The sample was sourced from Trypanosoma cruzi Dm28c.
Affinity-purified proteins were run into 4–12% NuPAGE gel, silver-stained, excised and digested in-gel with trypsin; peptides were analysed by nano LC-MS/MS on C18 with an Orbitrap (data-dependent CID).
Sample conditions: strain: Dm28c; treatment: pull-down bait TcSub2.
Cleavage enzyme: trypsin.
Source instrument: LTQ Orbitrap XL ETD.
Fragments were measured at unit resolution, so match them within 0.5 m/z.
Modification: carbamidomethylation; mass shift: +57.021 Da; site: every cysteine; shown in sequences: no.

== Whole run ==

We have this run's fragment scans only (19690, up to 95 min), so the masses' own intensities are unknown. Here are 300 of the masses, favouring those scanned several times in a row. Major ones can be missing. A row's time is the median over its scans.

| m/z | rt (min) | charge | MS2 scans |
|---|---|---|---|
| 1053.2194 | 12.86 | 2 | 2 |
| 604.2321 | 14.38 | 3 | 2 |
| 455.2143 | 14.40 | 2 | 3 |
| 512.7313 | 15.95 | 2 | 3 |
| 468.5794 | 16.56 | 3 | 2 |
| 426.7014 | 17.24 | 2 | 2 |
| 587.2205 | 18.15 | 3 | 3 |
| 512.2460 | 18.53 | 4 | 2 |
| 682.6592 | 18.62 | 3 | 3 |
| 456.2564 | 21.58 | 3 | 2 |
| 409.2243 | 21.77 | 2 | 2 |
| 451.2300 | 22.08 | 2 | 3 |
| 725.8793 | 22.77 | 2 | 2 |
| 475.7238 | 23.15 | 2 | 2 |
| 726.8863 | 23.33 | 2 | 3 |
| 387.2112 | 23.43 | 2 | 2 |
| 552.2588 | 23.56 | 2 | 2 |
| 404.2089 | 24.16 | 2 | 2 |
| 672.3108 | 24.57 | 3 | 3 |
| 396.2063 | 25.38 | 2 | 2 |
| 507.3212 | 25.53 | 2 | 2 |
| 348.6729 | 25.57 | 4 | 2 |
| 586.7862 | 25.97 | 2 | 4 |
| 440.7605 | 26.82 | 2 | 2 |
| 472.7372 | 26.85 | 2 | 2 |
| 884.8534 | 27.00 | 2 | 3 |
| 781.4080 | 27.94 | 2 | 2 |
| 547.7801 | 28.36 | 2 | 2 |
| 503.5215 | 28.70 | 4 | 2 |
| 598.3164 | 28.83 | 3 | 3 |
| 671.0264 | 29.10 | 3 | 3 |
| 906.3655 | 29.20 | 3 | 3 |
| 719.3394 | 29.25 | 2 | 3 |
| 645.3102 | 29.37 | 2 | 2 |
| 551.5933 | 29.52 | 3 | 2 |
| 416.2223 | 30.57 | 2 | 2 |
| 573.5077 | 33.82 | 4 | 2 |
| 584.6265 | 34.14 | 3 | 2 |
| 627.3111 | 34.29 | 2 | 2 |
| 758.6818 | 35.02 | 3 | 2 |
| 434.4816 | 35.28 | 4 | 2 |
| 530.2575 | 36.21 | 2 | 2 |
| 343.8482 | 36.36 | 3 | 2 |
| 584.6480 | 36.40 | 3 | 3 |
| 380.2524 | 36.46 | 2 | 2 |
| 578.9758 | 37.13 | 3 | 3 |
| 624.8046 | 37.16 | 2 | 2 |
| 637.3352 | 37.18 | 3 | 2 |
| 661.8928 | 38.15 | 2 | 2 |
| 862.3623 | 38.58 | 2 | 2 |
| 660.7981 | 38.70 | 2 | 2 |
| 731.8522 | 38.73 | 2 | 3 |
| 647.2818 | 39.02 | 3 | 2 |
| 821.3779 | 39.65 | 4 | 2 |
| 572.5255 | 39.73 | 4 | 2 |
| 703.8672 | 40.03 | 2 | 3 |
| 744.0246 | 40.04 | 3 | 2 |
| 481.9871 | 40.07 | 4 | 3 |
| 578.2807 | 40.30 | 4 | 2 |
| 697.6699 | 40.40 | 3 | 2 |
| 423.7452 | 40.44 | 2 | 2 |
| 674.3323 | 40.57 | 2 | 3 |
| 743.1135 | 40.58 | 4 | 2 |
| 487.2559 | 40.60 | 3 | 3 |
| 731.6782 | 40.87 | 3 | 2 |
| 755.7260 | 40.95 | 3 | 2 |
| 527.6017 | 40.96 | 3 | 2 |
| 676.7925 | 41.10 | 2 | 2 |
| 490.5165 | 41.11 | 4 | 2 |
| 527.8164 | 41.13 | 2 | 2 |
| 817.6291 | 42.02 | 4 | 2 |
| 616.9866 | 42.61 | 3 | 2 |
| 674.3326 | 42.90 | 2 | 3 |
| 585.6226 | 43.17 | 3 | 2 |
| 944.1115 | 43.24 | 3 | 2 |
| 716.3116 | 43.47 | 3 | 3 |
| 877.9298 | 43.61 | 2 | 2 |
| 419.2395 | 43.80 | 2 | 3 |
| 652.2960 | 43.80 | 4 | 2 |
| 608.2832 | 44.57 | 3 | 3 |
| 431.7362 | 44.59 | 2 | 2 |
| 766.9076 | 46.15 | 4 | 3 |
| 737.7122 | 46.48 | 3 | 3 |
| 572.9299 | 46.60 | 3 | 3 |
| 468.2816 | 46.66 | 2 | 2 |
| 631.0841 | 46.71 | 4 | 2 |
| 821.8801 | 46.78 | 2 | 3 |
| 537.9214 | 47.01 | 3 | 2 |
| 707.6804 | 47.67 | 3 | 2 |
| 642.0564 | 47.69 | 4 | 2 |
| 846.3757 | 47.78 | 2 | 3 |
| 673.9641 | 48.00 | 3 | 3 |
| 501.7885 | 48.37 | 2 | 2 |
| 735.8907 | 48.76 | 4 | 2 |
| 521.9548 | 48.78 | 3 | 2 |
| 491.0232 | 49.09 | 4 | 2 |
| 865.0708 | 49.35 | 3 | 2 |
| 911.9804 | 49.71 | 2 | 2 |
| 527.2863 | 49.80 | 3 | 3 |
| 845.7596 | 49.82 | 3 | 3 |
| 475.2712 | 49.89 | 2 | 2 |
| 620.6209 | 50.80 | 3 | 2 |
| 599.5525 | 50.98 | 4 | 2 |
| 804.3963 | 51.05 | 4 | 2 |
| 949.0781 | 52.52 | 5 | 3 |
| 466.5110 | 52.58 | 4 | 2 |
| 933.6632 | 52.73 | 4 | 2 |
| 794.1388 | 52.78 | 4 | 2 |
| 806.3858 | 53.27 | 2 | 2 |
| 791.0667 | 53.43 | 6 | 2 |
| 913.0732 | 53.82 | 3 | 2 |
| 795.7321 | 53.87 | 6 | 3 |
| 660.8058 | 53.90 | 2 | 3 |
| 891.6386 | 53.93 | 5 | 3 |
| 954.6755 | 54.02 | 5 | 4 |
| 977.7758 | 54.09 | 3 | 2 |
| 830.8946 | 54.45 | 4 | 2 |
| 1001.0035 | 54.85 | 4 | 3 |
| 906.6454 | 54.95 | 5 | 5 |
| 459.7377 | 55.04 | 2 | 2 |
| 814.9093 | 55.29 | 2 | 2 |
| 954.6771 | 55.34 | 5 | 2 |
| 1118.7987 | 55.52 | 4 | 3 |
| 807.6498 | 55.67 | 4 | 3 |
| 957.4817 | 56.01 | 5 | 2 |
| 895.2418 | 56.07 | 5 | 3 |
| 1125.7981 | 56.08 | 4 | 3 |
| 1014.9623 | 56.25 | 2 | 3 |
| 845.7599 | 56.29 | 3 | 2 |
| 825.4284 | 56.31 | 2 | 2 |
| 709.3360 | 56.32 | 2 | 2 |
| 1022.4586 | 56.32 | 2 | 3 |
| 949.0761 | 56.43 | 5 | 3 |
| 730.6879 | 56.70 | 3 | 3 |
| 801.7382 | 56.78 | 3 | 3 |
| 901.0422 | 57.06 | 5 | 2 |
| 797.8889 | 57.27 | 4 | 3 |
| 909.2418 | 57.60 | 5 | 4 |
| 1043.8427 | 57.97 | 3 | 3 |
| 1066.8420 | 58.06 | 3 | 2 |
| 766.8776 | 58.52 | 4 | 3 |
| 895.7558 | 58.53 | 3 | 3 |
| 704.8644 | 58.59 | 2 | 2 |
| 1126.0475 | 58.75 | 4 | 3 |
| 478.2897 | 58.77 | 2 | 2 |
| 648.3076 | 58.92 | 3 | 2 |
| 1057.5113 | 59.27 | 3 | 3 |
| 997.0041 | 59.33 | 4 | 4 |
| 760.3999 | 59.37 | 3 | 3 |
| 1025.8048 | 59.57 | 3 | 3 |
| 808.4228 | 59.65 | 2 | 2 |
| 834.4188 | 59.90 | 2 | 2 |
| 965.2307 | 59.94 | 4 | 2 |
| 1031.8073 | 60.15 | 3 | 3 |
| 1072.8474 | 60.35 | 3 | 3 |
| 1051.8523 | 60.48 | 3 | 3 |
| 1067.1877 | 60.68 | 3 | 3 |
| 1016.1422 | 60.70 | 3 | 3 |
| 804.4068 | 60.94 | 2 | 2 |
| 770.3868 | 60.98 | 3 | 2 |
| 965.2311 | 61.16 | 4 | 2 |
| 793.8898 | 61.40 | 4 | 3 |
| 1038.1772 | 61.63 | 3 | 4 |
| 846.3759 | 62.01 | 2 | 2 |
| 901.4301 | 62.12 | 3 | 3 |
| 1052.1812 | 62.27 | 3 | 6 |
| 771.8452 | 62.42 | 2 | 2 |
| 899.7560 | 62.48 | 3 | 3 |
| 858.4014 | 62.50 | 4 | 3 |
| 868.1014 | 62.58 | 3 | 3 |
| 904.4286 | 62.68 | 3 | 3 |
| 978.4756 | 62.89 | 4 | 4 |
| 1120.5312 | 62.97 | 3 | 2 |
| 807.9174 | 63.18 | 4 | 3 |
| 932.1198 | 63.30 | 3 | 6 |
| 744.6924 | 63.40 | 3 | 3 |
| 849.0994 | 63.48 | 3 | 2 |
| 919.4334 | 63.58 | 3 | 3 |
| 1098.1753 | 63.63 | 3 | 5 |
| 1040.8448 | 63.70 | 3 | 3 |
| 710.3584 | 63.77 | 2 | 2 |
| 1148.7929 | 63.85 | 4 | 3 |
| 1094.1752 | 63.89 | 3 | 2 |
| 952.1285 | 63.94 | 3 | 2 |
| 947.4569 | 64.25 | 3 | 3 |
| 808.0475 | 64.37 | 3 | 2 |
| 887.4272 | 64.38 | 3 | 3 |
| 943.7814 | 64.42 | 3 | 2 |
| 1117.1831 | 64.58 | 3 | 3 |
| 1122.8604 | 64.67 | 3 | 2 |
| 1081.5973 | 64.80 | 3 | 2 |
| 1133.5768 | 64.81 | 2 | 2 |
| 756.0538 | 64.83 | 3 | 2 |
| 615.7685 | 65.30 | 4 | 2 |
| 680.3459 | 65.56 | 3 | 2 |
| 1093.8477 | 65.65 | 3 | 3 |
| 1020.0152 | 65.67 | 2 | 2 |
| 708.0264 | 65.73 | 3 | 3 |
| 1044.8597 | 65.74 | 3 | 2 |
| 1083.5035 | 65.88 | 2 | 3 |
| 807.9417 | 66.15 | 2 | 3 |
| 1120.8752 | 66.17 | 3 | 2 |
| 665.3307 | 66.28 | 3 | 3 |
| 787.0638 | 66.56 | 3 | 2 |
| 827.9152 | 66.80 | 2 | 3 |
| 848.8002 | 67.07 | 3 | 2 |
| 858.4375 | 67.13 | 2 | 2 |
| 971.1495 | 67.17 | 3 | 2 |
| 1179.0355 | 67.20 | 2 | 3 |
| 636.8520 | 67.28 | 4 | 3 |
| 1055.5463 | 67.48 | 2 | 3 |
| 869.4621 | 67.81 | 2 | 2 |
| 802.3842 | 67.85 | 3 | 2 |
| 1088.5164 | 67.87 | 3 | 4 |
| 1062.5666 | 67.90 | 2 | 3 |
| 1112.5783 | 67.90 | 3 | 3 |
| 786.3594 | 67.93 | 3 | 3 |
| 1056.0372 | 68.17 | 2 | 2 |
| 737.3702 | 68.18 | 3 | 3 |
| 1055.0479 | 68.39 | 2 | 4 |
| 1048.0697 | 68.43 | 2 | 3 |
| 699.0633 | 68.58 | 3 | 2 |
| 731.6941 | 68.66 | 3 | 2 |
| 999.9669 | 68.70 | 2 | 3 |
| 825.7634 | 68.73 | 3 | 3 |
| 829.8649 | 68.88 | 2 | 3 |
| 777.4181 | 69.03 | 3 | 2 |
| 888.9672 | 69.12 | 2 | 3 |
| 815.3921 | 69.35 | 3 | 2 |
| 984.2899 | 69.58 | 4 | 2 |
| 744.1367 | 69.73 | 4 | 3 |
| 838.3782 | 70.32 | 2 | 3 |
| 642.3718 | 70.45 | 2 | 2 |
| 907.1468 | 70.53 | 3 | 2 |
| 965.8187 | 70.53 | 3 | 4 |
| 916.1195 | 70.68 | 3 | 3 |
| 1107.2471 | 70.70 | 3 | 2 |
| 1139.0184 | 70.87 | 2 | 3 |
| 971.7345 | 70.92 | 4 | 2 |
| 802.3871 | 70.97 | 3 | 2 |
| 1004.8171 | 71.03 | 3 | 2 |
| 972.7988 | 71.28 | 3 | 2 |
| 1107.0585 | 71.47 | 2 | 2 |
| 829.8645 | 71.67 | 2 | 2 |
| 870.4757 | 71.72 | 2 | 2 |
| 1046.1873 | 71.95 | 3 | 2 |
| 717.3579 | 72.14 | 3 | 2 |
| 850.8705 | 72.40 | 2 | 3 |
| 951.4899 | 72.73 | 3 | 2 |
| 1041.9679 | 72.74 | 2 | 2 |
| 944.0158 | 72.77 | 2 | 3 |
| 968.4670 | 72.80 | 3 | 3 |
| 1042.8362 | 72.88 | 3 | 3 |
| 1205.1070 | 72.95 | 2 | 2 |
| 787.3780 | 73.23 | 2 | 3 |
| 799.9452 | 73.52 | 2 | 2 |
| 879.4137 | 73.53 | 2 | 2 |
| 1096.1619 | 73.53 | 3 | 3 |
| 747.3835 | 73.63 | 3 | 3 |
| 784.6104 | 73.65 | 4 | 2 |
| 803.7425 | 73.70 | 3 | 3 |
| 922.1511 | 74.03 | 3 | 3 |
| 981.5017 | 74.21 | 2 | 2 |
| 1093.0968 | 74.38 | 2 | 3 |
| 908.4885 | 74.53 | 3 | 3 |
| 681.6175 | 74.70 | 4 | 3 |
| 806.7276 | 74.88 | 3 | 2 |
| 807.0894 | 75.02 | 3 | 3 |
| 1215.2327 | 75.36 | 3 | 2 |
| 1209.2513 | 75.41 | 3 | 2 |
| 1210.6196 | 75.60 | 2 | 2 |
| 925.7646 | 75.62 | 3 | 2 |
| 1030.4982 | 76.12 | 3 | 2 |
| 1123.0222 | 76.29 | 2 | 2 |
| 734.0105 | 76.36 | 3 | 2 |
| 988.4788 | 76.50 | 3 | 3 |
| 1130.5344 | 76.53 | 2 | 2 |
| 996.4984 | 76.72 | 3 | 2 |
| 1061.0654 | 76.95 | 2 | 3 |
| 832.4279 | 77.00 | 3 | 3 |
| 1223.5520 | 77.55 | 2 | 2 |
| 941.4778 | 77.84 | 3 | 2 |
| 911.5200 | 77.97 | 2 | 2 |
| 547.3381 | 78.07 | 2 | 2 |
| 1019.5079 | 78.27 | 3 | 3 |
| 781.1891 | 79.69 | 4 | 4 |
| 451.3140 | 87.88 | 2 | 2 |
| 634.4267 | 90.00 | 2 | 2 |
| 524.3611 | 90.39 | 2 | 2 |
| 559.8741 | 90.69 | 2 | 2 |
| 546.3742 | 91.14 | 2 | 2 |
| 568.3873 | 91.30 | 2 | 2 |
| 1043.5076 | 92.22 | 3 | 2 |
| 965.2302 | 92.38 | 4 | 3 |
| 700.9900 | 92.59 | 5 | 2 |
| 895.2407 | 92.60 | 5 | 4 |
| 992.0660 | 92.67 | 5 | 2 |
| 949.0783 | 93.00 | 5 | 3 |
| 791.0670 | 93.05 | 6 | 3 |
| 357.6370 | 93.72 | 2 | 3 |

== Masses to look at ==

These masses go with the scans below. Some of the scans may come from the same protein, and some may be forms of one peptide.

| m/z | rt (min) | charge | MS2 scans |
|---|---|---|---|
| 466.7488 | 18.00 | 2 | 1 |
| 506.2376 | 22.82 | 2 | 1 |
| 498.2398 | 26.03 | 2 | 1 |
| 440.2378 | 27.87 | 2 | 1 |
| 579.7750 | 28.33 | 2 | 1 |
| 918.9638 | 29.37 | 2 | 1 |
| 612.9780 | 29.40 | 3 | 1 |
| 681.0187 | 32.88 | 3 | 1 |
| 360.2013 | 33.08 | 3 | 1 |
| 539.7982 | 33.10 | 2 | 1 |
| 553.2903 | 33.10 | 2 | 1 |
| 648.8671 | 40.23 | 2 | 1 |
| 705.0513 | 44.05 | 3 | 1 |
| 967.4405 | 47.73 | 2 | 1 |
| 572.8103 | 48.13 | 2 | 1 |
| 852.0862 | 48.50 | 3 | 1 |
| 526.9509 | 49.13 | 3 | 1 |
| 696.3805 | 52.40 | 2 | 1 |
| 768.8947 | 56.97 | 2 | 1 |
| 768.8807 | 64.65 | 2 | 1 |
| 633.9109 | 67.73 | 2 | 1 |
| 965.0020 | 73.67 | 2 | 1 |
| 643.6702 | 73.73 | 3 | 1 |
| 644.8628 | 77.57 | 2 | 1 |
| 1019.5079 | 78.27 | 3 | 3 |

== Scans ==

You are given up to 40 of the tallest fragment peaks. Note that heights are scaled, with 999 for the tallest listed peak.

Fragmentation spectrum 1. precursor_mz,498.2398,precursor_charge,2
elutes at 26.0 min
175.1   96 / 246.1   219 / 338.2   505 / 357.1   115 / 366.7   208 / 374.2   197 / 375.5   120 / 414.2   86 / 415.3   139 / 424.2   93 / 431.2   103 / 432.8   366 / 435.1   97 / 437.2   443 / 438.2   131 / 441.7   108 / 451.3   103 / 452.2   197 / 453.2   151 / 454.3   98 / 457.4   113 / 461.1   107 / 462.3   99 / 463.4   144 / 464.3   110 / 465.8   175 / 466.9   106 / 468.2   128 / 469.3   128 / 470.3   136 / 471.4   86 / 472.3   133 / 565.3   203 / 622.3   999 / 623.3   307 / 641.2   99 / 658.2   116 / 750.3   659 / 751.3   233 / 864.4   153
Ion assignments: 175.1 y1 | 246.1 b2 | 338.2 y2 | 357.1 b3-17 | 374.2 b3 | 414.2 b4-17 | 431.2 b4 | 432.8 y7^2+ | 437.2 y3 | 438.2 y3 isotope | 565.3 y4 | 622.3 y5 | 623.3 y5 isotope | 641.2 b6-17 | 658.2 b6 | 750.3 y6 | 751.3 y6 isotope | 864.4 y7
Proposed peptide: MNQGQVYR - 99%

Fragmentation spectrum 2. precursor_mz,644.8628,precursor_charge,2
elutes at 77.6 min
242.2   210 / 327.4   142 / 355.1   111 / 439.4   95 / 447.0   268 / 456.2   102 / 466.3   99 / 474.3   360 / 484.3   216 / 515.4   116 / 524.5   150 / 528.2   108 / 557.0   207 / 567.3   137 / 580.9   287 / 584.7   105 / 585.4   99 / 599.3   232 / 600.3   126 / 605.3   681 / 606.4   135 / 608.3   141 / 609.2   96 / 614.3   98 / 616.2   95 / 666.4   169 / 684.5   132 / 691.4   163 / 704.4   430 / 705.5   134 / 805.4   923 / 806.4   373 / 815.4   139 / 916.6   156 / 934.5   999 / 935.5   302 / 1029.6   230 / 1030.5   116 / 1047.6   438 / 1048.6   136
Ion assignments: 242.2 b3 or y2-18 | 355.1 b4 | 456.2 a5 or y4-18 | 466.3 b5-18 | 474.3 y4 | 484.3 b5 | 524.5 y9^2+ | 567.3 b6-18 | 580.9 y10^2+ | 585.4 b6 | 605.3 y5 | 606.4 y5 isotope | 666.4 b7-18 | 684.5 b7 | 704.4 y6 | 705.5 y6 isotope | 805.4 y7 | 806.4 y7 isotope | 815.4 b8 | 934.5 y8 | 935.5 y8 isotope | 1029.6 b10 | 1047.6 y9 | 1048.6 y9 isotope
Proposed peptide: AGILETVMDVLK - 99%

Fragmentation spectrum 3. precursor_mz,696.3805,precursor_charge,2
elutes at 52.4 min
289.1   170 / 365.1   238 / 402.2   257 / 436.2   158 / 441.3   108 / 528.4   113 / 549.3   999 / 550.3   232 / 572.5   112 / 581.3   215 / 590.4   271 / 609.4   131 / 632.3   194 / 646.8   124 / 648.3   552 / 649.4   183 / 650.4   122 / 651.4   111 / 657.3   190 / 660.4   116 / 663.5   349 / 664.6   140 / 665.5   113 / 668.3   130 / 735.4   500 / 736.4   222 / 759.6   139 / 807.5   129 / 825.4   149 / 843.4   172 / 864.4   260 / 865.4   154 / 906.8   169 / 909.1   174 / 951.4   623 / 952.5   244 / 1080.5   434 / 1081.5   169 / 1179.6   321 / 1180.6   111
Ion assignments: 289.1 y2 | 402.2 y3 | 441.3 b4 | 528.4 b5 | 549.3 y4 | 550.3 y4 isotope | 590.4 y10^2+ | 646.8 y11^2+ | 648.3 y5 | 649.4 y5 isotope | 657.3 b6 | 735.4 y6 | 736.4 y6 isotope | 825.4 b8-18 | 843.4 b8 | 864.4 y7 | 865.4 y7 isotope | 951.4 y8 | 952.5 y8 isotope | 1080.5 y9 | 1081.5 y9 isotope | 1179.6 y10 | 1180.6 y10 isotope
Proposed peptide: VLVESESVFLNR - 99%

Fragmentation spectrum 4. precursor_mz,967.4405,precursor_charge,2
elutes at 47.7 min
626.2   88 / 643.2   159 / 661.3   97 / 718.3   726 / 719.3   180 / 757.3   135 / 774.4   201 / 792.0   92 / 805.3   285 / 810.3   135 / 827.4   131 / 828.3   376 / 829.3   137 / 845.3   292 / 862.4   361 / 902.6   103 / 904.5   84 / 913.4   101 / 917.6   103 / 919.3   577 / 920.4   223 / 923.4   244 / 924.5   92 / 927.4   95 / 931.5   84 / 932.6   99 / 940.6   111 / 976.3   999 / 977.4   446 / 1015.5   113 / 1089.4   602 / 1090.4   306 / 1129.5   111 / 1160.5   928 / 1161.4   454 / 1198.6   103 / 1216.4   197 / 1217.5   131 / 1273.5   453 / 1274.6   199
Ion assignments: 643.2 b6-18 | 661.3 b6 | 718.3 y6 | 719.3 y6 isotope | 757.3 b7-17 | 774.4 b7 | 805.3 y7 | 827.4 b8-18 | 828.3 b8-17 | 829.3 b8-17 isotope | 845.3 b8 | 862.4 y8 | 919.3 y9 | 920.4 y9 isotope | 976.3 y10 | 977.4 y10 isotope | 1015.5 b10 | 1089.4 y11 | 1090.4 y11 isotope | 1129.5 b12 | 1160.5 y12 | 1161.4 y12 isotope | 1198.6 b13-18 | 1216.4 b13 | 1217.5 b13 isotope | 1273.5 y13 | 1274.6 y13 isotope
Proposed peptide: NACDSIIAIGGGSPQDCAK - 90%

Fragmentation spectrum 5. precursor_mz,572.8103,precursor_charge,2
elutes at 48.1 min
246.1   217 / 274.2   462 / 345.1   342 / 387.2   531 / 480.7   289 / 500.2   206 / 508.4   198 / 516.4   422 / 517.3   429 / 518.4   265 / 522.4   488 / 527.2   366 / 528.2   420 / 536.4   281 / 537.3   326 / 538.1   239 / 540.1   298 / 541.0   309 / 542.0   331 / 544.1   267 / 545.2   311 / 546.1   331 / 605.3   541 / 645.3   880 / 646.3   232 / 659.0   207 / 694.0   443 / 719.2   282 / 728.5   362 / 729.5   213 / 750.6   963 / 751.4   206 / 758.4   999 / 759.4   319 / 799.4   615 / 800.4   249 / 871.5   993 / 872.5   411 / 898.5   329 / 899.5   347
Ion assignments: 246.1 a2 | 274.2 b2 | 387.2 b3 | 500.2 b4 or y4-17 | 516.4 y8^2+ | 517.3 y4 | 645.3 y5 | 646.3 y5 isotope | 758.4 y6 | 759.4 y6 isotope | 871.5 y7 | 872.5 y7 isotope
Proposed peptide: LCLLQDVQR - 90%

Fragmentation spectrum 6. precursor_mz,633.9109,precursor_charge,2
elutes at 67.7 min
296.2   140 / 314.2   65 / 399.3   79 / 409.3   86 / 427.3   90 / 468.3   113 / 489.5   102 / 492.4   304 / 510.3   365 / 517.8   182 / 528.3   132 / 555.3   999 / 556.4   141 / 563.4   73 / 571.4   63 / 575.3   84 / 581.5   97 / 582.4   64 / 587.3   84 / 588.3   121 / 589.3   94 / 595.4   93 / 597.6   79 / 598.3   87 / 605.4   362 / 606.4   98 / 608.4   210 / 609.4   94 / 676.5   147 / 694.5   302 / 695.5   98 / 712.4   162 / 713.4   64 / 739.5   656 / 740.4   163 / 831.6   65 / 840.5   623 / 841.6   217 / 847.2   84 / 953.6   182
Ion assignments: 296.2 b3-18 | 314.2 b3 | 399.3 a4 | 409.3 b4-18 | 427.3 b4 | 510.3 b5-18 | 528.3 b5 | 555.3 y5 | 556.4 y5 isotope | 694.5 b7-18 | 695.5 b7-18 isotope | 712.4 b7 | 713.4 b7 isotope | 739.5 y7 | 740.4 y7 isotope | 840.5 y8 | 841.6 y8 isotope | 953.6 y9
Proposed peptide: LTVLTIAPLLGR - 90%

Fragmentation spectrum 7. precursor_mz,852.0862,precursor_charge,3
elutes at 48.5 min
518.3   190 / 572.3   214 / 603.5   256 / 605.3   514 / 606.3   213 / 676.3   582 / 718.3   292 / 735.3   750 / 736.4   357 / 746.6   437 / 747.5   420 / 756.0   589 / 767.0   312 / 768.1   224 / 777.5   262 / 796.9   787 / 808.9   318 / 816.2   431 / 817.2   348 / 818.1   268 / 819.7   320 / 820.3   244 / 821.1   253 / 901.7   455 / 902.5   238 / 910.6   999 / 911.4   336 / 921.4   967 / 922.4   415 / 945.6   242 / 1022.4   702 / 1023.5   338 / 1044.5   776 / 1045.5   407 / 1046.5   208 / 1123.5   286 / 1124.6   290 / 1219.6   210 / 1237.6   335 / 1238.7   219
Ion assignments: 518.3 y4 | 572.3 b5 | 605.3 y5 | 606.3 y5 isotope | 676.3 y6 | 718.3 b6-17 | 735.3 b6 | 736.4 b6 isotope | 756.0 y14^2+ | 767.0 b13^2+ | 777.5 y7 | 910.6 y17^2+ | 921.4 y9 | 922.4 y9 isotope | 1022.4 y10 | 1023.5 y10 isotope | 1044.5 b9 | 1045.5 b9 isotope | 1123.5 y11 | 1237.6 y12 | 1238.7 y12 isotope
Proposed peptide: AEKDQYPLVCINTTSGTASEITR - 99%

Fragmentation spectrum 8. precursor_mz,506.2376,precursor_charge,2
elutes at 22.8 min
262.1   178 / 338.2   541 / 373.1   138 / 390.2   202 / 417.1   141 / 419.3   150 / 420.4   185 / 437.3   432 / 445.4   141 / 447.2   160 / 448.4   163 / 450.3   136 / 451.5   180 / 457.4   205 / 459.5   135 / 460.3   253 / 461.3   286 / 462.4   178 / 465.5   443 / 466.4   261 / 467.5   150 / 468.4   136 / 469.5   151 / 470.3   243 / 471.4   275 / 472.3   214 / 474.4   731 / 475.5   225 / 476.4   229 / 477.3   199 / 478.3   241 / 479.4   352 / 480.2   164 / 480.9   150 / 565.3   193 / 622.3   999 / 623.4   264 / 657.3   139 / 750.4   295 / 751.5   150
Compared with scan 1, this peptide measures about 16.00 Da heavier. Shared peaks include scan 1's y2, y3, y4, y5 and y6. Moved by the same mass: that scan's b2 to 262.1, b3 to 390.2, b4 to 447.2.
Ion assignments: 262.1 b2 | 338.2 y2 | 373.1 b3-17 | 390.2 b3 | 419.3 y3-18 | 437.3 y3 | 447.2 b4 | 565.3 y4 | 622.3 y5 | 623.4 y5 isotope | 750.4 y6 | 751.5 y6 isotope
Proposed peptide: M[+15.9949]NQGQVYR - 99%

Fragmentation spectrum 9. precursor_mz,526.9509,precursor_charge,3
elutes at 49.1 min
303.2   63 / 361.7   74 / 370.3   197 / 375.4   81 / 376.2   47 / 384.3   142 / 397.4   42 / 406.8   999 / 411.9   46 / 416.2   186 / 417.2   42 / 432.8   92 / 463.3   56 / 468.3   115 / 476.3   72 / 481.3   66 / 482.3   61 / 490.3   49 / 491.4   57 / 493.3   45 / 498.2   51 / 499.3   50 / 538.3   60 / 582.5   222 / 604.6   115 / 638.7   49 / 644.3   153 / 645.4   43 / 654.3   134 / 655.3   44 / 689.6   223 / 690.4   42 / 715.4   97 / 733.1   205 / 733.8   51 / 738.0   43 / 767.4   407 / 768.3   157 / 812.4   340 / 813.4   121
Ion assignments: 303.2 y2 | 375.4 b6-18^2+ | 384.3 b6^2+ | 406.8 y7^2+ | 416.2 y3 | 417.2 y3 isotope | 432.8 b7^2+ | 463.3 y8^2+ | 468.3 b8^2+ | 582.5 b10^2+ | 644.3 y5 | 645.4 y5 isotope | 654.3 b5 | 655.3 b5 isotope | 715.4 y6 | 767.4 b6 | 768.3 b6 isotope | 812.4 y7 | 813.4 y7 isotope
Proposed peptide: TTHWQIPAEVLQR - 99%

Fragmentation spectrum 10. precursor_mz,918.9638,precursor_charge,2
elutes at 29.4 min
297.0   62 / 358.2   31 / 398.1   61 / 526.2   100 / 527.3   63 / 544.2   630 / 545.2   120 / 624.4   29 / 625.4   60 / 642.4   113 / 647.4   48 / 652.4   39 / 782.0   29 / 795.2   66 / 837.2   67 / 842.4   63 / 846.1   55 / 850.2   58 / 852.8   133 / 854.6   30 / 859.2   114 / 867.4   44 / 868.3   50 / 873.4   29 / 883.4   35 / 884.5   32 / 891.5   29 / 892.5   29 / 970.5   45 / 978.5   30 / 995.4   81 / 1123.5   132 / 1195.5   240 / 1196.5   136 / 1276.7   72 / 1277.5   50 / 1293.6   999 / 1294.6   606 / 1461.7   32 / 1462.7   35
Ion assignments: 526.2 y5-18 | 544.2 y5 | 545.2 y5 isotope | 625.4 b5-17 | 642.4 b5 | 647.4 b11^2+ | 842.4 y8 | 867.4 b7 | 970.5 y9 | 978.5 b8-17 | 995.4 b8 | 1123.5 b9 | 1195.5 y11 | 1196.5 y11 isotope | 1276.7 b11-17 | 1277.5 b11-17 isotope | 1293.6 b11 | 1294.6 b11 isotope | 1461.7 b13 | 1462.7 b13 isotope
Proposed peptide: KQEQQPQQQGIPAQTQ - 99%

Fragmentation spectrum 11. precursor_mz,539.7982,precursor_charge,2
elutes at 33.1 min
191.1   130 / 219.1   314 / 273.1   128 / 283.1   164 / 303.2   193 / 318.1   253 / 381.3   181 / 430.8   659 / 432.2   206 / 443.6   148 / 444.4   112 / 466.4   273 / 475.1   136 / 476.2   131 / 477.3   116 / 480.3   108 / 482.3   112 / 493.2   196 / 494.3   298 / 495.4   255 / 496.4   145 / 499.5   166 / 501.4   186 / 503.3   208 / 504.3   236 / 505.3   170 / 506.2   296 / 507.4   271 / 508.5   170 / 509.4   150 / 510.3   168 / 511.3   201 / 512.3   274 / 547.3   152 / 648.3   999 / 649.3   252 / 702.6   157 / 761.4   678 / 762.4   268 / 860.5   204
Ion assignments: 191.1 a2 | 219.1 b2 | 303.2 y2 | 318.1 b3 | 381.3 y6^2+ | 430.8 y7^2+ | 432.2 y3 | 466.4 y8^2+ | 504.3 a5 | 547.3 y4 | 648.3 y5 | 649.3 y5 isotope | 761.4 y6 | 762.4 y6 isotope | 860.5 y7
Proposed peptide: FAVITDEKR - 99%

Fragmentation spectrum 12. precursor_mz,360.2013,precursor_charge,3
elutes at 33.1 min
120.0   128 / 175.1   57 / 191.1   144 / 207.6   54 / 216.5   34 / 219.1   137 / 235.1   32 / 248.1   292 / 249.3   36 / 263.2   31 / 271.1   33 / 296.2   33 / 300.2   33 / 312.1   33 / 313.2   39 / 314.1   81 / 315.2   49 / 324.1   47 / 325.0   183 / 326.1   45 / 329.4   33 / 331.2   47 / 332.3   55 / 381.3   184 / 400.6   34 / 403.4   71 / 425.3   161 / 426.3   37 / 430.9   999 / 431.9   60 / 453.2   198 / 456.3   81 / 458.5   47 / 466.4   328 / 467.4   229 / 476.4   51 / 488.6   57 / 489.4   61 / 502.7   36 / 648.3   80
The same neutral mass as scan 11, at another charge and at about the same time. The peaks in common include scan 11's b2, y5, y6^2+, y7^2+ and y8^2+.
Ion assignments: 120.0 F immonium | 175.1 y1 | 191.1 a2 | 219.1 b2 | 300.2 b3-18 | 325.0 y5^2+ | 381.3 y6^2+ | 430.9 y7^2+ | 453.2 b8^2+ | 466.4 y8^2+ | 648.3 y5
Proposed peptide: FAVITDEKR - 99%

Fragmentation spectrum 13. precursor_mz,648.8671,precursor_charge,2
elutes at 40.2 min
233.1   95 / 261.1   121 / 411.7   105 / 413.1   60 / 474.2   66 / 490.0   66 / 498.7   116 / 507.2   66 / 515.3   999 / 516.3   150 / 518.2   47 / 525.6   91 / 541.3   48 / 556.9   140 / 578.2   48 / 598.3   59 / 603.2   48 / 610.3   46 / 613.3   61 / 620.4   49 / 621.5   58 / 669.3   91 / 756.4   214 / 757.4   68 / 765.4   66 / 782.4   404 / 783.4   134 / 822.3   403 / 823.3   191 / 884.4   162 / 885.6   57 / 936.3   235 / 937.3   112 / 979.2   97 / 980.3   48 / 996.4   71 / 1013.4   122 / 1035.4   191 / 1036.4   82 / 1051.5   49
Ion assignments: 413.1 b4 | 507.2 y9^2+ | 515.3 y5 | 516.3 y5 isotope | 541.3 b5 | 556.9 y10^2+ | 610.3 y6-18 | 613.3 y11^2+ | 669.3 b6 | 756.4 y7 | 757.4 y7 isotope | 765.4 b7-17 | 782.4 b7 | 783.4 b7 isotope | 884.4 y8 | 885.6 y8 isotope | 996.4 y9-17 | 1013.4 y9 | 1051.5 b10
Proposed peptide: ALVEQQLPATAR - 99%

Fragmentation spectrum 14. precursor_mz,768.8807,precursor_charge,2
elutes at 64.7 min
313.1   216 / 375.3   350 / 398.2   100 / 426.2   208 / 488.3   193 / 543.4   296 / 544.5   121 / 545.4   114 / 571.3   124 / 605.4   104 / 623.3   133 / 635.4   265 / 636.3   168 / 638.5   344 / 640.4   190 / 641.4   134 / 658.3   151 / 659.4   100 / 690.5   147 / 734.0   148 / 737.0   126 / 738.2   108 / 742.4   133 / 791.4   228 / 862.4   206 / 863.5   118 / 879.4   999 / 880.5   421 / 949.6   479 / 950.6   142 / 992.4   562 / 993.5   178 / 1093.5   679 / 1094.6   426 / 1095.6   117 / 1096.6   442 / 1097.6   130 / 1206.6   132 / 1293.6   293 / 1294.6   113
Ion assignments: 313.1 b3-18 | 375.3 y3 | 426.2 b4-18 | 488.3 y4 | 635.4 y5 | 638.5 y11-18^2+ | 640.4 b6-18 | 658.3 b6 | 862.4 y7-17 | 863.5 y7-17 isotope | 879.4 y7 | 880.5 y7 isotope | 992.4 y8 | 993.5 y8 isotope | 1093.5 y9 | 1094.6 y9 isotope | 1206.6 y10 | 1293.6 y11 | 1294.6 y11 isotope
Proposed peptide: NESLTLEDFLAER - 99%

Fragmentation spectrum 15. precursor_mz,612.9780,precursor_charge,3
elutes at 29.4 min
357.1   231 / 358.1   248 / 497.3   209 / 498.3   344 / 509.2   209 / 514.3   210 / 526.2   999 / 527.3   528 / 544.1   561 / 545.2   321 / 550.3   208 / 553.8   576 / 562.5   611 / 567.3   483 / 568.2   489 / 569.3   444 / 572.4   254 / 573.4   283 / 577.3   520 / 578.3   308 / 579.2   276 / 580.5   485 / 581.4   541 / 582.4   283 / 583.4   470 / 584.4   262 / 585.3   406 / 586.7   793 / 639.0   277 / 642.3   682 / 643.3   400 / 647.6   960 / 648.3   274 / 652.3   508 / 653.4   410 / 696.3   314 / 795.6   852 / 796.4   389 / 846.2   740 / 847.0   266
The same neutral mass as scan 10, in a different charge state and at about the same time. Shared peaks include scan 10's b5, b11^2+ and y5.
Ion assignments: 358.1 a3 or y3-18 | 497.3 b4-17 | 498.3 b8^2+ | 514.3 b4 | 544.1 y5 | 562.5 b9^2+ | 642.3 b5 | 647.6 b11^2+ | 795.6 b14^2+ | 846.2 b15^2+
Proposed peptide: KQEQQPQQQGIPAQTQ - 99%

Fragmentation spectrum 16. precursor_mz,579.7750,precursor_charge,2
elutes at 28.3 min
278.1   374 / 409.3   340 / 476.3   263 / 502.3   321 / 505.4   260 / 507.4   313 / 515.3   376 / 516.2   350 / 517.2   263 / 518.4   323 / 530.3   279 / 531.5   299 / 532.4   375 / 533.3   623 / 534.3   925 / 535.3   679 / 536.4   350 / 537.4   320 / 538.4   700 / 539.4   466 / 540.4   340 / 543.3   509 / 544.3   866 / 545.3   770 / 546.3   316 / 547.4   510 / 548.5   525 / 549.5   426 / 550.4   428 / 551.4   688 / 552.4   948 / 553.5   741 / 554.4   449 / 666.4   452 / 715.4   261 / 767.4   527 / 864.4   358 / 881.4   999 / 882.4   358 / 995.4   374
Ion assignments: 278.1 b2 | 409.3 y3 | 476.3 b4-17 | 538.4 y4 | 666.4 y5 | 767.4 y6 | 881.4 y7 | 882.4 y7 isotope | 995.4 y8
Proposed peptide: YNNTQEYVK - 99%

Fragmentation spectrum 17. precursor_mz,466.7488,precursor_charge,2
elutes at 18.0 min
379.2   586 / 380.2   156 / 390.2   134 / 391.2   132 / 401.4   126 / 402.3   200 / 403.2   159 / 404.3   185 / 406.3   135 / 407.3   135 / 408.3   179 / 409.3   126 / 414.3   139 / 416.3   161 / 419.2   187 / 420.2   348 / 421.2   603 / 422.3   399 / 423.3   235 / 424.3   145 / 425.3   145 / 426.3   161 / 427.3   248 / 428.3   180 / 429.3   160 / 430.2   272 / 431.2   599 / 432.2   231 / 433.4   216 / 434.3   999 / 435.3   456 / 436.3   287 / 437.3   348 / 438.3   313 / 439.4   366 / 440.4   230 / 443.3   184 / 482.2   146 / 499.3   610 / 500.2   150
Ion assignments: no assignments
Proposed peptide: no reliable match

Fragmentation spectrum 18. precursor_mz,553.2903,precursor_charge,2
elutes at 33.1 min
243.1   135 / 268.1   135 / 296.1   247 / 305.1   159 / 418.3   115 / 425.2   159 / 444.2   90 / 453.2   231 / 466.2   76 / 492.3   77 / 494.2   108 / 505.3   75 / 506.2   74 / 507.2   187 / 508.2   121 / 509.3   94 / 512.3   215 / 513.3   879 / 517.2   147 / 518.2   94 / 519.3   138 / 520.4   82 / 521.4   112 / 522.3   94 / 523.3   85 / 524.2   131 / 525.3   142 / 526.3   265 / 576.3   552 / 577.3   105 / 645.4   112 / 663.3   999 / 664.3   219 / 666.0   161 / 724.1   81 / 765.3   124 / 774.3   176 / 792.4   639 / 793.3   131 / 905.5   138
Ion assignments: 296.1 b3-18 | 305.1 y3 | 418.3 y4 | 425.2 b4-18 | 453.2 y9^2+ | 512.3 b5-18 | 519.3 y5 | 576.3 y6 | 577.3 y6 isotope | 663.3 y7 | 664.3 y7 isotope | 774.3 y8-18 | 792.4 y8 | 793.3 y8 isotope | 905.5 y9
Proposed peptide: EAIESGTLSAK - 99%

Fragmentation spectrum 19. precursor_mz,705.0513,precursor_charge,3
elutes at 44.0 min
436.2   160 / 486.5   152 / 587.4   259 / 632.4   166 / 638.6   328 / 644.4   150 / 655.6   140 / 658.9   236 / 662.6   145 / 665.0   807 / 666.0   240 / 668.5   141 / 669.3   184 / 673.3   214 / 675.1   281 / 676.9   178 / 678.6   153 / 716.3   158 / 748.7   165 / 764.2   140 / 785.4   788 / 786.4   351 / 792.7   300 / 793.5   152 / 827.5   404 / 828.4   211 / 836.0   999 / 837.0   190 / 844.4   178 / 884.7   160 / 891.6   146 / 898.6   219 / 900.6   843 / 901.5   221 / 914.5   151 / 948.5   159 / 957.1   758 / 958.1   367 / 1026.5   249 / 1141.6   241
Ion assignments: 587.4 y6 | 665.0 y13^2+ | 716.3 y7 | 764.2 b14^2+ | 785.4 b7 | 786.4 b7 isotope | 827.5 y16^2+ | 844.4 y8 | 884.7 b17^2+ | 898.6 b8 | 948.5 b18^2+ | 1026.5 b10 | 1141.6 b11
Proposed peptide: GVFRPIDLGADKQEAGIQAK - 99%

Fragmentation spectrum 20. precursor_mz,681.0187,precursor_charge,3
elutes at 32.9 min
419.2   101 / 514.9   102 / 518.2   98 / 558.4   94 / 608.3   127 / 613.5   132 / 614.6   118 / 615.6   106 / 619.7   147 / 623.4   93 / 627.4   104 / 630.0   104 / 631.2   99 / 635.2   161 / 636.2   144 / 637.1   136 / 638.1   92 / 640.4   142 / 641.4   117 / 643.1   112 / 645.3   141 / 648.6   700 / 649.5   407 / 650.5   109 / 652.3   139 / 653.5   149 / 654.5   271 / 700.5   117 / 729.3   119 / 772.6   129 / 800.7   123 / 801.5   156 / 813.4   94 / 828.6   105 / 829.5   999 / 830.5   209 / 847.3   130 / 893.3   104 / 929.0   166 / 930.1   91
Ion assignments: no assignments
Proposed peptide: unidentified

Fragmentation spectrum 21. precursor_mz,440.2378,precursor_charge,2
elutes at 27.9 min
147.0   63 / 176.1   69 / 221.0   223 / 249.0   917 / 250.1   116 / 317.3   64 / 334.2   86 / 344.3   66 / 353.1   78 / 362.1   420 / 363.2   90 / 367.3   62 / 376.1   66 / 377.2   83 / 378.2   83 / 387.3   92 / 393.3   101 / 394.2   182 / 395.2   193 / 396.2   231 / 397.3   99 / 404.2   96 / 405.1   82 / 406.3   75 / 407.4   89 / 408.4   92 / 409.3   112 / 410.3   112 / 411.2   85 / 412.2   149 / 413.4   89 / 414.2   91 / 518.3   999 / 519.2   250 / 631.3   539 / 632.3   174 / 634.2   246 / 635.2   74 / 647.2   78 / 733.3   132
Ion assignments: 147.0 y1 | 221.0 a2 | 249.0 b2 | 317.3 y3 | 334.2 a3 | 344.3 b3-18 | 362.1 b3 | 363.2 b3 isotope | 367.3 b7^2+ | 518.3 y5 | 519.2 y5 isotope | 631.3 y6 | 632.3 y6 isotope | 634.2 b6 | 635.2 b6 isotope | 733.3 b7
Proposed peptide: [-17.0265]-QHLSNAVK - 98%

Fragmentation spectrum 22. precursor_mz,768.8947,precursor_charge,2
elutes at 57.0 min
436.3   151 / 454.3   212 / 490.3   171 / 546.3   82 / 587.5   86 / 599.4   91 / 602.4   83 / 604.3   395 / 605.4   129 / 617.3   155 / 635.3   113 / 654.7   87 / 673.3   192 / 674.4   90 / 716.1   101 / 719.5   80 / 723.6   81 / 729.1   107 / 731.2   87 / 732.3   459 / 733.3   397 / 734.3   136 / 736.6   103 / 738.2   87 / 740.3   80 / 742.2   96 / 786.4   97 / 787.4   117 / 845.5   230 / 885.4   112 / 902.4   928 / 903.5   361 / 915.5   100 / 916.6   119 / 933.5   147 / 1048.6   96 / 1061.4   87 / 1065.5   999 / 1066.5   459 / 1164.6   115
Ion assignments: 454.3 b5-18 | 490.3 y3 | 604.3 y4 | 605.4 y4 isotope | 617.3 b6-18 | 635.3 b6 | 732.3 y5 | 787.4 b8-18 | 845.5 y6 | 885.4 y7-17 | 902.4 y7 | 903.5 y7 isotope | 915.5 b9-18 | 933.5 b9 | 1065.5 y8 | 1066.5 y8 isotope | 1164.6 y9
Proposed peptide: ASLTVYGLQNWER - 99%

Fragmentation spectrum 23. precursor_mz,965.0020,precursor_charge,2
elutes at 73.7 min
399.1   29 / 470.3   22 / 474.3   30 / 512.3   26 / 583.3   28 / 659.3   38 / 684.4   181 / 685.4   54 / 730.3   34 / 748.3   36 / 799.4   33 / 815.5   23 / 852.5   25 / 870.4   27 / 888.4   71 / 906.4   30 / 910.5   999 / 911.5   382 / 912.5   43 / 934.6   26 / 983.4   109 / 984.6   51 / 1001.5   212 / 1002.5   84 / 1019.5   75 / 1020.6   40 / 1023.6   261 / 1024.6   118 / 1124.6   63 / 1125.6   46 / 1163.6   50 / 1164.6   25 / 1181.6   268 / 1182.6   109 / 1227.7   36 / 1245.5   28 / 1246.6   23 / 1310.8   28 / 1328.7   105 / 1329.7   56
Ion assignments: 474.3 y4 | 512.3 y9^2+ | 583.3 b6-18 | 684.4 y6 | 685.4 y6 isotope | 730.3 b7-18 | 748.3 b7 | 888.4 b9-18 | 906.4 b9 | 910.5 y8 | 911.5 y8 isotope | 1001.5 b10-18 | 1002.5 b10-18 isotope | 1019.5 b10 | 1020.6 b10 isotope | 1023.6 y9 | 1024.6 y9 isotope | 1124.6 y10 | 1125.6 y10 isotope | 1163.6 y11-18 | 1181.6 y11 | 1182.6 y11 isotope | 1227.7 b12-18 | 1245.5 b12 | 1246.6 b12 isotope | 1310.8 y12-18 | 1328.7 y12 | 1329.7 y12 isotope
Proposed peptide: ASVDDLFGTLPEPLLGER - 90%

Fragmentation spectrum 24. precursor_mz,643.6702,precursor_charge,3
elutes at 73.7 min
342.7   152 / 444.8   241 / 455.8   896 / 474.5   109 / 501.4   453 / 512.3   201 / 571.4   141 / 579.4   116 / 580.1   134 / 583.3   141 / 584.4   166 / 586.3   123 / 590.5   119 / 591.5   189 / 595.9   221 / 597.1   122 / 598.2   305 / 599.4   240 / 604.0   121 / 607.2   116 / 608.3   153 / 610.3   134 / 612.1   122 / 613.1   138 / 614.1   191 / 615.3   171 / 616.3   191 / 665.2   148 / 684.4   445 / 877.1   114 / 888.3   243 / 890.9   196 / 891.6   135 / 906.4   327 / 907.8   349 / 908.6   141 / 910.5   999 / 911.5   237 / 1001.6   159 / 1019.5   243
The same neutral mass as scan 23, in a different charge state and at about the same time. The peaks in common include that scan's b9, b10, y6, y8 and y9^2+.
Ion assignments: 342.7 y6^2+ | 444.8 b9-18^2+ | 455.8 y8^2+ | 501.4 b10-18^2+ | 512.3 y9^2+ | 583.3 b6-18 | 591.5 y11^2+ | 665.2 y12^2+ | 684.4 y6 | 906.4 b9 | 910.5 y8 | 911.5 y8 isotope | 1019.5 b10
Proposed peptide: ASVDDLFGTLPEPLLGER - 90%

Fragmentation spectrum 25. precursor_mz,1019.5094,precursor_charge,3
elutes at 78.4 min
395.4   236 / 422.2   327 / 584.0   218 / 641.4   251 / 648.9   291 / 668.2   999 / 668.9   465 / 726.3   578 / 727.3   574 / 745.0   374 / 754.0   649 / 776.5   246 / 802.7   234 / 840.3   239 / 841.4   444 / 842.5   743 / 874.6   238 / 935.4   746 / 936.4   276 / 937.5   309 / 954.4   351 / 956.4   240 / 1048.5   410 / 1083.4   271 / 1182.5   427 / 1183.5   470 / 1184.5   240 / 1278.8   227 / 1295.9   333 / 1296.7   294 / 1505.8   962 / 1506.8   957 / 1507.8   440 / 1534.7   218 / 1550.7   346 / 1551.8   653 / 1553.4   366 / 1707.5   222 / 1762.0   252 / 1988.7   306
Ion assignments: no assignments
Proposed peptide: not identified

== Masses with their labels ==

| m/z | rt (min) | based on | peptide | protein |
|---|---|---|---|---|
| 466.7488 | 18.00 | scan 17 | unknown | - |
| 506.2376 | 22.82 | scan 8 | M[+15.9949]NQGQVYR | CCCH zinc-finger 2 (A8W341) |
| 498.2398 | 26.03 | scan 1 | MNQGQVYR | CCCH zinc-finger 2 (A8W341) |
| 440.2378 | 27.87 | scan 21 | [-17.0265]-QHLSNAVK | Alcohol dehydrogenase 4 (V5BRQ8) |
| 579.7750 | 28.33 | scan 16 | YNNTQEYVK | Cell division control protein (V5AQX1) |
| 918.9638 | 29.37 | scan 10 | KQEQQPQQQGIPAQTQ | a variant or close relative of CCCH zinc-finger 2 (A8W341) |
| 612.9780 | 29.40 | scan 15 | KQEQQPQQQGIPAQTQ | a variant or close relative of CCCH zinc-finger 2 (A8W341) |
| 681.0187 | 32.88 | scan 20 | unknown | - |
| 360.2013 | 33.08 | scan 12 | FAVITDEKR | Alcohol dehydrogenase 4 (V5BRQ8) |
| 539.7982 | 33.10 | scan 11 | FAVITDEKR | Alcohol dehydrogenase 4 (V5BRQ8) |
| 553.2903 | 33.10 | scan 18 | EAIESGTLSAK | Cell division control protein (V5AQX1) |
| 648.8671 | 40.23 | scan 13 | ALVEQQLPATAR | Cell division control protein (V5AQX1) |
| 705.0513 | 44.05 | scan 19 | GVFRPIDLGADKQEAGIQAK | Cell division control protein (V5AQX1) |
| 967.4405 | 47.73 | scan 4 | NACDSIIAIGGGSPQDCAK | Alcohol dehydrogenase 4 (V5BRQ8) |
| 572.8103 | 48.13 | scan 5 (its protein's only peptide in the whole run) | LCLLQDVQR | Uncharacterized protein (A0A2V2UI42) (rests on one peptide) |
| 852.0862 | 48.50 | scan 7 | AEKDQYPLVCINTTSGTASEITR | Alcohol dehydrogenase 4 (V5BRQ8) |
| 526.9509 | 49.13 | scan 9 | TTHWQIPAEVLQR | CCCH zinc-finger 2 (A8W341) |
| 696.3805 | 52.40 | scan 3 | VLVESESVFLNR | Cell division control protein (V5AQX1) |
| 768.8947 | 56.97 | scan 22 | ASLTVYGLQNWER | Cell division control protein (V5AQX1) |
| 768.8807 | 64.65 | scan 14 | NESLTLEDFLAER | Cell division control protein (V5AQX1) |
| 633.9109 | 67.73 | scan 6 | LTVLTIAPLLGR | ribose-phosphate diphosphokinase (A0A2V2W235) |
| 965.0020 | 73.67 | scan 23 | ASVDDLFGTLPEPLLGER | Cell division control protein (V5AQX1) |
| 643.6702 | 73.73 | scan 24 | ASVDDLFGTLPEPLLGER | Cell division control protein (V5AQX1) |
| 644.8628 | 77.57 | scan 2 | AGILETVMDVLK | Alcohol dehydrogenase 4 (V5BRQ8) |
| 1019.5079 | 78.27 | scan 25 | unknown | - |

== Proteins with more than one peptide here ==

- Scans 1, 8, 9, 10 and 15: 3 peptides of CCCH zinc-finger 2 (A8W341) or of its close relatives.
- Scans 2, 4, 7, 11, 12 and 21: 5 peptides of Alcohol dehydrogenase 4 (TCDM_02375, V5BRQ8). These scans cover residues 53-64, 96-114, 135-166 and 234-241 of its 392 residues.
- Scans 3, 13, 14, 16, 18, 19, 22, 23 and 24: 8 peptides of Cell division control protein (TCDM_09073, V5AQX1). These scans cover residues 21-33, 129-141, 209-219, 269-288, 381-398, 459-470, 524-535 and 562-570 of its 723 residues.